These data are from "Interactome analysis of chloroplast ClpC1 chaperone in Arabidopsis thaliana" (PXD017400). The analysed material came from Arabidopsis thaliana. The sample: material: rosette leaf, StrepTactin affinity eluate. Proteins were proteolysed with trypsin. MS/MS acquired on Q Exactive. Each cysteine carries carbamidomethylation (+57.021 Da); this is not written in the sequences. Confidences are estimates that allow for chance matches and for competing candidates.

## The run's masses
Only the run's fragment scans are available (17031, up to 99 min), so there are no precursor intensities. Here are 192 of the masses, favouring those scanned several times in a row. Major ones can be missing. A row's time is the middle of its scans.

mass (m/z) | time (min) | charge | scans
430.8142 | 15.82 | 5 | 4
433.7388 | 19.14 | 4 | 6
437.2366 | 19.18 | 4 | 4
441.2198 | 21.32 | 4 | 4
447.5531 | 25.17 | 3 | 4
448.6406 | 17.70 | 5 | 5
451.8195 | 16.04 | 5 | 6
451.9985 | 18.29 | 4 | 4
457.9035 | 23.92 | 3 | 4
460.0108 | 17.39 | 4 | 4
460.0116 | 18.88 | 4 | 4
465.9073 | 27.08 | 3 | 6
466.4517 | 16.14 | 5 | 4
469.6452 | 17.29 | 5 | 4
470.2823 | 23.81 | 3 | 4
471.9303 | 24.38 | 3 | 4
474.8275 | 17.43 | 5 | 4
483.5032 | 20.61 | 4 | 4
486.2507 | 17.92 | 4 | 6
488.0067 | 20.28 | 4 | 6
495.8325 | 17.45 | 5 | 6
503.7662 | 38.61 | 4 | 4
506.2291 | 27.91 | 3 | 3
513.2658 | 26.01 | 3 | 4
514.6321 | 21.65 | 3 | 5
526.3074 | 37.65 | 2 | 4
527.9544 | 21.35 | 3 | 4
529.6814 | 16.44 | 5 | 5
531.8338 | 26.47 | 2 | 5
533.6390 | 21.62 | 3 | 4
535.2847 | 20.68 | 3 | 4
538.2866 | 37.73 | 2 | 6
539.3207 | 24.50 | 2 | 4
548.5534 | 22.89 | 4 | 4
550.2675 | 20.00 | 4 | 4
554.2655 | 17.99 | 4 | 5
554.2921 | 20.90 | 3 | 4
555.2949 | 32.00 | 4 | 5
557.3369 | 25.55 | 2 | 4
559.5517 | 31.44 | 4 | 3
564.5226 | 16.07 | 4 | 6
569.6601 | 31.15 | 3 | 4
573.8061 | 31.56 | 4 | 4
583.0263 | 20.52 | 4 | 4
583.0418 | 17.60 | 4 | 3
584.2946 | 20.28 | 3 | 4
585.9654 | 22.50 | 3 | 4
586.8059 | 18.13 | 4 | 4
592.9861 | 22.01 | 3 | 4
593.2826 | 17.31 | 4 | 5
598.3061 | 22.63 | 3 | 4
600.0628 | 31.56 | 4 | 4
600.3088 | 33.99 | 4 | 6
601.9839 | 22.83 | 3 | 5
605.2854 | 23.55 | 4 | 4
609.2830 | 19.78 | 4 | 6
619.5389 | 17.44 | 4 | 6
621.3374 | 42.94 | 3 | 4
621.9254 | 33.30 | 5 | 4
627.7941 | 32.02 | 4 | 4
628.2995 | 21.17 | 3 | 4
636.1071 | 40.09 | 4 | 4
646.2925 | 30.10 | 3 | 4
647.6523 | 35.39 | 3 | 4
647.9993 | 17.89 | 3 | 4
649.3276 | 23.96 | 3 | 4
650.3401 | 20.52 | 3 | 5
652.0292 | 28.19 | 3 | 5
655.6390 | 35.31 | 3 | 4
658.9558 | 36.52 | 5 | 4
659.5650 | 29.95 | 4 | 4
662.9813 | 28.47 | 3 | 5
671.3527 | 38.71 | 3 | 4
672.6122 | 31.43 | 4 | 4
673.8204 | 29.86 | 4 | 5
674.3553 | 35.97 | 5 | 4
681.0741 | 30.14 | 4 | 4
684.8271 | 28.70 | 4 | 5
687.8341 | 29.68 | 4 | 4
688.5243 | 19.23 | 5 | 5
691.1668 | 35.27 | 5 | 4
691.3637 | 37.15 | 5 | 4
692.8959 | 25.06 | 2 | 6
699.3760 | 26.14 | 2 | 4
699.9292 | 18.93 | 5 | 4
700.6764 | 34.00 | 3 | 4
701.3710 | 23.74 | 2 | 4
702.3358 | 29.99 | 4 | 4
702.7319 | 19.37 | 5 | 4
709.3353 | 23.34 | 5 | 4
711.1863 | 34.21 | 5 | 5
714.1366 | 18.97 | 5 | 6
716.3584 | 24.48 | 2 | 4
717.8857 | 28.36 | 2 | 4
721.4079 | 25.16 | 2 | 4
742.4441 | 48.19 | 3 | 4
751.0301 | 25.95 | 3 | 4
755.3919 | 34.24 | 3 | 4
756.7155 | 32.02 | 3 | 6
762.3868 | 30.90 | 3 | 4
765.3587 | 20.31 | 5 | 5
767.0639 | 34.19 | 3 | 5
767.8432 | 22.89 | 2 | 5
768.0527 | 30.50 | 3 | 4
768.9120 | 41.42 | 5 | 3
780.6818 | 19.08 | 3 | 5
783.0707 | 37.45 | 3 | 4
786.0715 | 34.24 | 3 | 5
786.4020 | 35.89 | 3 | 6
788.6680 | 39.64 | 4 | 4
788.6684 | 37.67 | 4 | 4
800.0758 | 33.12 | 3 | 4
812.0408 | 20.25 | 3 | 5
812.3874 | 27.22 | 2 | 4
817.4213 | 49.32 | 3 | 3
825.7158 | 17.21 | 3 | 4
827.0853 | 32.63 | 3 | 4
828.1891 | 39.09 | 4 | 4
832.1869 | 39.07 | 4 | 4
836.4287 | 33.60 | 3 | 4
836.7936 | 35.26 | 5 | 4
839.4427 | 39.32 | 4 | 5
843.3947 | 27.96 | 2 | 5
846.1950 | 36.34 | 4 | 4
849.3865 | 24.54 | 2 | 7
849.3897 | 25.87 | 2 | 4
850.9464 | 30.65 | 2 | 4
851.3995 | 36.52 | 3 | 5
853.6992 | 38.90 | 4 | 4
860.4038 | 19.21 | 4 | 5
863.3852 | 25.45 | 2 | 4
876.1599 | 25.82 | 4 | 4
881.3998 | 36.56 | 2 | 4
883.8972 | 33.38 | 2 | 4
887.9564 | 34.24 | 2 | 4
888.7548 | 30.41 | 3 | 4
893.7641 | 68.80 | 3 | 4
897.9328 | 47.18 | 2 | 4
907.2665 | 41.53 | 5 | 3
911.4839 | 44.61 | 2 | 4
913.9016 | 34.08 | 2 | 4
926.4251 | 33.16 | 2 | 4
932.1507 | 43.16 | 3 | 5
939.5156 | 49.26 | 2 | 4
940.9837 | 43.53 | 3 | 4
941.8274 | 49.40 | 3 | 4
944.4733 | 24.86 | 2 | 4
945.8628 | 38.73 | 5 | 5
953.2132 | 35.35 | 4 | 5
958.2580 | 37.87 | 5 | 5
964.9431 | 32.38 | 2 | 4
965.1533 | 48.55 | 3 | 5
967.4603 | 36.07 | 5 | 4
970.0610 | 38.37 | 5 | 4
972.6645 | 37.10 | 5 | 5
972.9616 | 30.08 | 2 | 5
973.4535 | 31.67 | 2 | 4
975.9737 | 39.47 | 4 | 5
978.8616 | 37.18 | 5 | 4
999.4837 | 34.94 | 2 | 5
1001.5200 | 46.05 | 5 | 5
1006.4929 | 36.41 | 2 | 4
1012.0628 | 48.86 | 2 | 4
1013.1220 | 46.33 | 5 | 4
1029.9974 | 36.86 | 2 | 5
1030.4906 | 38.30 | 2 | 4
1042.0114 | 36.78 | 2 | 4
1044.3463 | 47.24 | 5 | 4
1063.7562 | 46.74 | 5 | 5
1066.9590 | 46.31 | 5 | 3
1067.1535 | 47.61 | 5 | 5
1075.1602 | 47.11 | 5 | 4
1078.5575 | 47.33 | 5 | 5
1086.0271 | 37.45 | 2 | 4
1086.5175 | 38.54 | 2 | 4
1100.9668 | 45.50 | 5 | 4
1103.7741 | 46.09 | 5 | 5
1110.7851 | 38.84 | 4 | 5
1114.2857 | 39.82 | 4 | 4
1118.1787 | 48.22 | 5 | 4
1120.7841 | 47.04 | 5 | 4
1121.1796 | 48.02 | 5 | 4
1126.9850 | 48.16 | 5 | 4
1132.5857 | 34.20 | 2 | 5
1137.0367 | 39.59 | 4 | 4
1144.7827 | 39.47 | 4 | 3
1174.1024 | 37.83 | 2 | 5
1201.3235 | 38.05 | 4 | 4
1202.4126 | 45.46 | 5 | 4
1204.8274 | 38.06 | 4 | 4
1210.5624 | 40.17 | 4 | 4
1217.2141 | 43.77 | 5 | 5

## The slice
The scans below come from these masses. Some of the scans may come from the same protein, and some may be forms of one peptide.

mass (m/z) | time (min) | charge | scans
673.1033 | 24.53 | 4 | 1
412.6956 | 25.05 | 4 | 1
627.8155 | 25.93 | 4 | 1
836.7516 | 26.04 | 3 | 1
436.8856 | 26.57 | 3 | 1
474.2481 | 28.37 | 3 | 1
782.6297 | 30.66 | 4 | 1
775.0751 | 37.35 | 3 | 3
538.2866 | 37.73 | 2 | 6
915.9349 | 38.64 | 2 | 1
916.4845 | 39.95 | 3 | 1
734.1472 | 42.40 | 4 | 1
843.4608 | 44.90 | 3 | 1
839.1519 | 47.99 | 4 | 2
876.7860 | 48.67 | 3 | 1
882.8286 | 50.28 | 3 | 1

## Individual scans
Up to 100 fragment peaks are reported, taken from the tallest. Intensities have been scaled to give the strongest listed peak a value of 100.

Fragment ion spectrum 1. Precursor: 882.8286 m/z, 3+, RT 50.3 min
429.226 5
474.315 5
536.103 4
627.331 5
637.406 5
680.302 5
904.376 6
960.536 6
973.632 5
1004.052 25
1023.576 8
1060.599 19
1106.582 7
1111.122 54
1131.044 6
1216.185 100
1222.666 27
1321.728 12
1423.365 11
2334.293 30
Assignments: 1216.185 y(22)(2+) | 1111.122 y(20)(2+) | 2334.293 y(21) | 1222.666 y(11) | 1004.052 y(18)(2+) | 1060.599 y(19)(2+) | 1321.728 y(12) | 1023.576 y(9) | 960.536 y(17)(2+) | 627.331 int(PLTISD)
Best candidate: SQPLTISDLIEKVAQTDVAYTLIK
P(correct): 90%
From: Protein PLASTID TRANSCRIPTIONALLY ACTIVE 16, chloroplastic (PTAC16, Q9STF2)

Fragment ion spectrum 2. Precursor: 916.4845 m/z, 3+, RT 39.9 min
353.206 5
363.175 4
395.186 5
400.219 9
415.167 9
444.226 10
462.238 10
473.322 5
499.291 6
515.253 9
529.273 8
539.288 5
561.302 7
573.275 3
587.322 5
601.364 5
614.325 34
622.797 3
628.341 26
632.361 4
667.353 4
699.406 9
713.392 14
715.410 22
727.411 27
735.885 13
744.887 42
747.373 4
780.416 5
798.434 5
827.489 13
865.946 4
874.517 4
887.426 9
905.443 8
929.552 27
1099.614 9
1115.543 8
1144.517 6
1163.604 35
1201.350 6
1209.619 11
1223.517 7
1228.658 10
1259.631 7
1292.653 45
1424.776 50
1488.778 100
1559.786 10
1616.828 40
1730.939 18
Assignments: 1488.778 y(13) | 1424.776 y(13)-CH4SO | 1292.653 y(11) | 744.887 y(13)(2+) | 1616.828 y(15) | 1163.604 y(10) | 614.325 b(7)-H2O | 929.552 y(8) | 715.410 y(6) | 735.885 y(13)-H2O(2+) | 1228.658 y(11)-CH4SO | 462.238 b(5) | 1559.786 y(14) | 444.226 b(5)-H2O | 887.426 b(10)-H2O | 1099.614 y(10)-CH4SO | 905.443 b(10) | 561.302 b(6) | 780.416 y(14)(2+) | 601.364 y(5) | 747.373 b(8)
Best candidate: GVSFAVADASILGAPVESM[+15.9949]TLNQQVVK
P(correct): 90%
From: GDSL esterase/lipase ESM1 (ESM1, Q9LJG3)

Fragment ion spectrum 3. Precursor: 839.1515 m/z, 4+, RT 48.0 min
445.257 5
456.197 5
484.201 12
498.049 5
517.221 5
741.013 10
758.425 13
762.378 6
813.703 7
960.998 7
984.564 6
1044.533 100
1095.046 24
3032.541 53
Assignments: 1044.533 y(17)(2+) | 1095.046 y(18)(2+) | 484.201 b(3) | 456.197 a(3)
Best candidate: [-17.0265]-QWWFGGGTDFTPAYIFEEDVKHFHSIQK
P(correct): 60%
From: Coproporphyrinogen-III oxidase 1, chloroplastic (CPX1, Q9LR75), if the peptide is right

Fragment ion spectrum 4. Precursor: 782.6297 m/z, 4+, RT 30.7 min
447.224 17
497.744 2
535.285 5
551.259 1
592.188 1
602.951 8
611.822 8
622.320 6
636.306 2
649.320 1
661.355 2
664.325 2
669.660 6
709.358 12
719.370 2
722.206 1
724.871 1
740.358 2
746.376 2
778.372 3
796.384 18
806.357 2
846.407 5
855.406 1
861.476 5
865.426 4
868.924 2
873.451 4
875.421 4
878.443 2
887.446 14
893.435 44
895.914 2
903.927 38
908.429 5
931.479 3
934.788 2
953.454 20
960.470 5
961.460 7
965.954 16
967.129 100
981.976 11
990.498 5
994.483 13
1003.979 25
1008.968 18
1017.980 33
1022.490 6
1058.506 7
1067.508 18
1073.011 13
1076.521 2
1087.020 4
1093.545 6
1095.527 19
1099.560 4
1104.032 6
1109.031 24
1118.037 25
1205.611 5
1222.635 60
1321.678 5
Assignments: 967.129 y(26)(3+) | 893.435 y(9) | 1017.980 b(17)(2+) | 1118.037 b(19)(2+) | 1109.031 b(19)-H2O(2+) | 1095.527 y(20)(2+) | 1008.968 b(17)-H2O(2+) | 796.384 y(8) | 1067.508 b(18)(2+) | 447.224 y(9)(2+) | 994.483 y(10) | 709.358 y(7) | 1058.506 b(18)-H2O(2+) | 1093.545 y(11) | 622.320 y(6) | 535.285 y(5) | 960.470 b(16)(2+) | 1087.020 y(20)-NH3(2+) | 875.421 y(9)-H2O | 778.372 parent-NH3(4+) | 1076.521 y(11)-NH3 | 497.744 y(10)(2+) | 934.788 y(25)(3+)
Best candidate: EVPETERPFTFLRDSDDVTPSSSSSSVR
P(correct): 90%
From: Coproporphyrinogen-III oxidase 1, chloroplastic (CPX1, Q9LR75)

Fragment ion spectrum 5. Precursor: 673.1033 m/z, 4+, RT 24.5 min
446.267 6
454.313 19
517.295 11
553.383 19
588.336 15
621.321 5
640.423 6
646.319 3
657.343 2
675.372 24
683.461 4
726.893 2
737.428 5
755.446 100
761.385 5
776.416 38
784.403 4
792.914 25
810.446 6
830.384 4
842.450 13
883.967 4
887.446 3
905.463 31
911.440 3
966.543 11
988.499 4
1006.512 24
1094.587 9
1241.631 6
Assignments: 755.446 b(7) | 776.416 y(8) | 905.463 y(9) | 792.914 b(14)(2+) | 1006.512 y(10) | 675.372 y(7) | 454.313 b(4) | 553.383 b(5) | 588.336 y(6) | 842.450 b(15)(2+) | 966.543 b(9) | 517.295 y(5) | 1094.587 b(10) | 1241.631 b(11) | 446.267 y(4) | 640.423 b(6) | 621.321 b(11)(2+) | 737.428 b(7)-H2O | 784.403 b(14)-NH3(2+) | 883.967 b(16)-H2O(2+) | 988.499 y(10)-H2O | 887.446 y(9)-H2O | 726.893 b(13)-H2O(2+)
Best candidate: RLLAVSDPNQM[+15.9949]KTNVTETSAADLAK
P(correct): 99%
From: At1g63610 (F24D7.19, Q9CAC8)

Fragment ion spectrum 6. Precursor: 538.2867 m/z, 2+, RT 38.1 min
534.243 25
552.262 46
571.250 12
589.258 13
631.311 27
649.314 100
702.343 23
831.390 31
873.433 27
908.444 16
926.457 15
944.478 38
Assignments: 649.314 y(6) | 552.262 y(5) | 944.478 b(9) | 831.390 b(8) | 631.311 y(6)-H2O | 873.433 y(8)-H2O | 534.243 y(5)-H2O | 926.457 b(9)-H2O
Best candidate: LAELPPGEII with an aluminium ion in place of three protons (+23.958 Da); the site is not settled
P(correct): 40%
From: At1g63610 (F24D7.19, Q9CAC8), if the peptide is right

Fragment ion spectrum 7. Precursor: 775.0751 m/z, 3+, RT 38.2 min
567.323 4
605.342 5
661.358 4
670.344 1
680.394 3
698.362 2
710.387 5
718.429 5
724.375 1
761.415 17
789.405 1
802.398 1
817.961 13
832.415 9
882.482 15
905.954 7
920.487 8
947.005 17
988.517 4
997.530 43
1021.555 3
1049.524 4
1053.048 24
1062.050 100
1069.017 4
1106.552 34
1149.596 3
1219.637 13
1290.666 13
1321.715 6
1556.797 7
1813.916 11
Assignments: 1062.050 y(18)(2+) | 997.530 y(17)(2+) | 1053.048 y(18)-H2O(2+) | 947.005 y(16)(2+) | 761.415 y(13)(2+) | 882.482 y(15)(2+) | 817.961 y(14)(2+) | 1321.715 y(11) | 661.358 y(11)(2+) | 988.517 y(17)-H2O(2+) | 680.394 y(6)
Best candidate: TVETEELTVEERNLLSVAYK
P(correct): 90%
From: 14-3-3-like protein GF14 upsilon (GRF5, P42645)

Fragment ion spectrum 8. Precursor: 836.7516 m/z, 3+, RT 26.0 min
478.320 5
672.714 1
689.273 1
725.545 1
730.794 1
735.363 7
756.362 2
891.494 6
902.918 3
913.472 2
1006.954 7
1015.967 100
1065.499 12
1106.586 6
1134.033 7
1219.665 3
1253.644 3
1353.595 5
Assignments: 1015.967 y(16)(2+) | 1065.499 y(17)(2+) | 1006.954 y(16)-H2O(2+) | 735.363 y(11)(2+) | 1134.033 y(18)(2+) | 478.320 b(4) | 902.918 y(14)(2+) | 756.362 y(18)(3+)
Best candidate: KIHVPEGYDYELYNRNDINR
P(correct): 90%
From: UDP-arabinopyranose mutase 2 (RGP2, Q9LFW1)

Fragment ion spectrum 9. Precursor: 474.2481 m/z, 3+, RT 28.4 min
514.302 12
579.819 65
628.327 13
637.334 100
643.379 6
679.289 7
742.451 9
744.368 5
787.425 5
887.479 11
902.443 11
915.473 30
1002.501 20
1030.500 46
Assignments: 637.334 y(11)(2+) | 579.819 y(10)(2+) | 628.327 y(11)-H2O(2+) | 514.302 y(9)(2+) | 742.451 y(7) | 679.289 b(5) | 643.379 y(6)
Best candidate: FDMERVLGTQPK
P(correct): 90%
From: At1g63610 (F24D7.19, Q9CAC8)

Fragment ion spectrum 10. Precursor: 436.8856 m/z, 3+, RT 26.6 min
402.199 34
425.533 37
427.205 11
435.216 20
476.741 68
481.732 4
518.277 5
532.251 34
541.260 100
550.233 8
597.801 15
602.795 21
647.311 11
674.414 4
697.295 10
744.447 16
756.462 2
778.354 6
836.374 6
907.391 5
Assignments: 541.260 y(8)(2+) | 476.741 y(7)(2+) | 532.251 y(8)-H2O(2+) | 597.801 y(9)(2+) | 427.205 y(6)(2+) | 697.295 y(5) | 550.233 y(4) | 836.374 y(6)-NH3 | 518.277 int(VRFD)
Best candidate: NIEVRFDMER
P(correct): 99%
From: At1g63610 (F24D7.19, Q9CAC8)

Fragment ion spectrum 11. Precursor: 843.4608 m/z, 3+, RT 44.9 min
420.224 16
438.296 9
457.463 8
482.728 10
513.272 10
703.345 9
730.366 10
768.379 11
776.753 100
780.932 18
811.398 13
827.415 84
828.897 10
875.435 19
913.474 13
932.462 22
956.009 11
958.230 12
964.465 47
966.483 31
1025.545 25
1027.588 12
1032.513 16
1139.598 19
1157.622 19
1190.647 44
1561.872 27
Assignments: 776.753 y(21)(3+) | 827.415 y(6) | 964.465 y(7) | 1190.647 y(9) | 1139.598 b(21)-NH3(2+) | 780.932 y(13)(2+) | 420.224 y(3) | 730.366 y(5) | 482.728 y(7)(2+)
Best candidate: LSPGLNDTGISGIILLHPYFWSK
P(correct): 90%
From: Probable carboxylesterase 12 (CXE12, Q9SMN0)

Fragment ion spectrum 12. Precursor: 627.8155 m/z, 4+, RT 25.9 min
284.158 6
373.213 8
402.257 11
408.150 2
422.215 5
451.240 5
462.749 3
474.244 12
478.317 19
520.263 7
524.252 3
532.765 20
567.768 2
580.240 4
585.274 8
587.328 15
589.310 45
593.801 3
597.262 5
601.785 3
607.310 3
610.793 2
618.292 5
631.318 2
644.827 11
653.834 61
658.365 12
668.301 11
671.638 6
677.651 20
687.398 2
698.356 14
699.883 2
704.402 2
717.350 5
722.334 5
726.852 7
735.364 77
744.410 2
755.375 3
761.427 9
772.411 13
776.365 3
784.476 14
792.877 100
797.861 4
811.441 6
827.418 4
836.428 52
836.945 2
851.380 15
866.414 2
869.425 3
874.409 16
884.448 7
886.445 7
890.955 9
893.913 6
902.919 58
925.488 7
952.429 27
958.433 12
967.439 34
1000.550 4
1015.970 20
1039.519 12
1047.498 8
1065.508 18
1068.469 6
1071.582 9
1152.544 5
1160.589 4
The same neutral mass as scan 8, in a different charge state and at about the same time. The peaks in common include that scan's b(4), y(11)(2+), y(14)(2+), y(16)(2+) and y(17)(2+).
Assignments: 792.877 y(12)(2+) | 735.364 y(11)(2+) | 653.834 y(10)(2+) | 902.919 y(14)(2+) | 589.310 y(9)(2+) | 967.439 y(15)(2+) | 532.765 y(8)(2+) | 1015.970 y(16)(2+) | 677.651 y(16)(3+) | 478.317 b(4) | 1065.508 y(17)(2+) | 874.409 y(13)(2+) | 1039.519 b(9) | 958.433 y(15)-H2O(2+) | 644.827 y(10)-H2O(2+) | 761.427 b(7) | 1047.498 y(8)-NH3 | 884.448 y(7)-NH3 | 520.263 b(9)(2+) | 726.852 y(11)-NH3(2+) | 893.913 y(14)-H2O(2+) | 451.240 y(7)(2+) | 1160.589 y(9)-NH3 | 601.785 b(10)(2+) | 462.749 b(8)(2+) | 524.252 y(8)-NH3(2+) | 631.318 y(5) | 704.402 b(6) | 744.410 b(7)-NH3
Best candidate: KIHVPEGYDYELYNRNDINR
P(correct): 99%
From: UDP-arabinopyranose mutase 2 (RGP2, Q9LFW1)

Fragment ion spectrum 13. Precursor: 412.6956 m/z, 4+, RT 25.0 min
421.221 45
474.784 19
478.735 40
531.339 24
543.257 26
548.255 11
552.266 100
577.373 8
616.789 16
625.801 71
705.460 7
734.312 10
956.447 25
Assignments: 552.266 y(9)(2+) | 625.801 y(10)(2+) | 421.221 y(7)(2+) | 478.735 y(8)(2+) | 543.257 y(9)-H2O(2+) | 956.447 y(8) | 616.789 y(10)-H2O(2+)
Best candidate: SYFFFDGRHNTEK
P(correct): 90%
From: GDSL esterase/lipase ESM1 (ESM1, Q9LJG3)

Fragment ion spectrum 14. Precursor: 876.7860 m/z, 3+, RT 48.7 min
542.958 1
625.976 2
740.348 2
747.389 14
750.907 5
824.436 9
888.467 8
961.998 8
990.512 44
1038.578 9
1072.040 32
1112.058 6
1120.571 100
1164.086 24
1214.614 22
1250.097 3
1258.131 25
Assignments: 1120.571 y(18)(2+) | 990.512 y(16)(2+) | 1072.040 y(17)(2+) | 1258.131 y(21)(2+) | 1164.086 y(19)(2+) | 1214.614 y(20)(2+) | 1038.578 y(8) | 824.436 y(13)(2+) | 888.467 y(14)(2+) | 961.998 y(15)(2+) | 1112.058 y(18)-NH3(2+) | 750.907 y(12)(2+)
Best candidate: ISTSPYGFQFTVFDFYNAVLRR
P(correct): 99%
From: GDSL esterase/lipase ESM1 (ESM1, Q9LJG3)

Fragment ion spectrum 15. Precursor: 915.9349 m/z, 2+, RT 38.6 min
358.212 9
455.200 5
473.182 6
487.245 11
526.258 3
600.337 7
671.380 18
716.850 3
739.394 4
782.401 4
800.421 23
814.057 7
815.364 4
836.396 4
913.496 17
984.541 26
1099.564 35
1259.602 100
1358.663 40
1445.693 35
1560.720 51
Assignments: 1259.602 y(12) | 1560.720 y(15) | 1358.663 y(13) | 1099.564 y(11) | 1445.693 y(14) | 984.541 y(10) | 800.421 y(8) | 671.380 y(7) | 913.496 y(9) | 487.245 y(5) | 358.212 y(4) | 600.337 y(6) | 782.401 y(8)-H2O | 836.396 y(16)-NH3(2+)
Best candidate: AAQDSVCDAIEAIEGGPK
P(correct): 99%
From: Coproporphyrinogen-III oxidase 1, chloroplastic (CPX1, Q9LR75)

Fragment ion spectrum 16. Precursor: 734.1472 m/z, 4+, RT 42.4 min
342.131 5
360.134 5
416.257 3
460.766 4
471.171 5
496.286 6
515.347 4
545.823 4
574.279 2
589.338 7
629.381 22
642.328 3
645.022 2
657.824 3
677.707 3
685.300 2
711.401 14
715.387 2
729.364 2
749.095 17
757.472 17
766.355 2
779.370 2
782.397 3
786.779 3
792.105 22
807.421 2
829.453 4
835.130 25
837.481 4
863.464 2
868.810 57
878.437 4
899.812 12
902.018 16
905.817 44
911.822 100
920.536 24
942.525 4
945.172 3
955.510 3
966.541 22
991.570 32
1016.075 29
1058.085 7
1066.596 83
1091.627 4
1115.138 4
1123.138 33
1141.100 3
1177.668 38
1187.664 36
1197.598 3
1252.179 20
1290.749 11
Against scan 7, this peptide measures about 610.36 Da heavier. Shifted by that mass, divided by the ion's charge: that scan's y(6) to 1290.749 (y(12) here), y(11)(2+) to 966.541 (y(17)(2+) here), y(13)(2+) to 1066.596 (y(19)(2+) here), y(14)(2+) to 1123.138 (y(20)(2+) here), y(15)(2+) to 1187.664 (y(21)(2+) here).
Assignments: 911.822 y(24)(3+) | 1066.596 y(19)(2+) | 868.810 y(23)(3+) | 1177.668 y(11) | 1187.664 y(21)(2+) | 1123.138 y(20)(2+) | 991.570 y(9) | 1016.075 y(18)(2+) | 835.130 y(22)(3+) | 920.536 y(8) | 966.541 y(17)(2+) | 792.105 y(21)(3+) | 629.381 y(6) | 1252.179 y(22)(2+) | 749.095 y(20)(3+) | 757.472 y(7) | 902.018 y(16)(2+) | 711.401 y(19)(3+) | 1290.749 y(12) | 1058.085 y(19)-NH3(2+) | 589.338 y(11)(2+) | 496.286 y(9)(2+) | 460.766 y(8)(2+) | 545.823 y(10)(2+) | 837.481 y(15)(2+) | 416.257 y(4) | 677.707 y(18)(3+)
Best candidate: TVETEELTVEERNLLSVAYKNVIGAR
P(correct): 99%
From: 14-3-3-like protein GF14 upsilon (GRF5, P42645)

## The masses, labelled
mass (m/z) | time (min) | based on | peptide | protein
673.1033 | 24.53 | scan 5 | RLLAVSDPNQM[+15.9949]KTNVTETSAADLAK | F24D7.19
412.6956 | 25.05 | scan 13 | SYFFFDGRHNTEK | ESM1
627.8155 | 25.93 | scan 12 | KIHVPEGYDYELYNRNDINR | RGP2
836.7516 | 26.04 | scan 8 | KIHVPEGYDYELYNRNDINR | RGP2
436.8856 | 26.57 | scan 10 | NIEVRFDMER | F24D7.19
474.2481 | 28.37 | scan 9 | FDMERVLGTQPK | F24D7.19
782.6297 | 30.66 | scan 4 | EVPETERPFTFLRDSDDVTPSSSSSSVR | CPX1
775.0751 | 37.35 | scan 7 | TVETEELTVEERNLLSVAYK | GRF5
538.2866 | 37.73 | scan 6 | LAELPPGEII plus an aluminium ion in place of three protons (+23.958 Da), site not determined (only a guess) | F24D7.19, if the peptide is right
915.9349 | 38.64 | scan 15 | AAQDSVCDAIEAIEGGPK | CPX1
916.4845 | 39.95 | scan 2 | GVSFAVADASILGAPVESM[+15.9949]TLNQQVVK | ESM1
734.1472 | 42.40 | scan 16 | TVETEELTVEERNLLSVAYKNVIGAR | GRF5
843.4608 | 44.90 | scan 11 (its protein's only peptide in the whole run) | LSPGLNDTGISGIILLHPYFWSK | CXE12 (rests on one peptide)
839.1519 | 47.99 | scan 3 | [-17.0265]-QWWFGGGTDFTPAYIFEEDVKHFHSIQK (uncertain) | CPX1, if the peptide is right
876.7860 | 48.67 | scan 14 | ISTSPYGFQFTVFDFYNAVLRR | ESM1
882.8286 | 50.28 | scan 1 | SQPLTISDLIEKVAQTDVAYTLIK | PTAC16

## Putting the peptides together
- Scans 2, 13 and 14: 3 peptides of GDSL esterase/lipase ESM1 (ESM1, Q9LJG3). These scans cover residues 111-137, 254-275 and 319-331 of its 392 residues.
- Scans 4 and 15: 2 peptides of Coproporphyrinogen-III oxidase 1, chloroplastic (CPX1, Q9LR75). These scans cover residues 54-81 and 90-107 of its 386 residues. Scan 3 may belong here too.
- Scans 5, 9 and 10: 3 peptides of At1g63610 (F24D7.19, Q9CAC8). These scans cover residues 276-300 and 314-330 of its 340 residues. Scan 6 may belong here too.
- Scans 7 and 16: 2 peptides of 14-3-3-like protein GF14 upsilon (GRF5, P42645). These scans cover residues 36-61 of its 268 residues.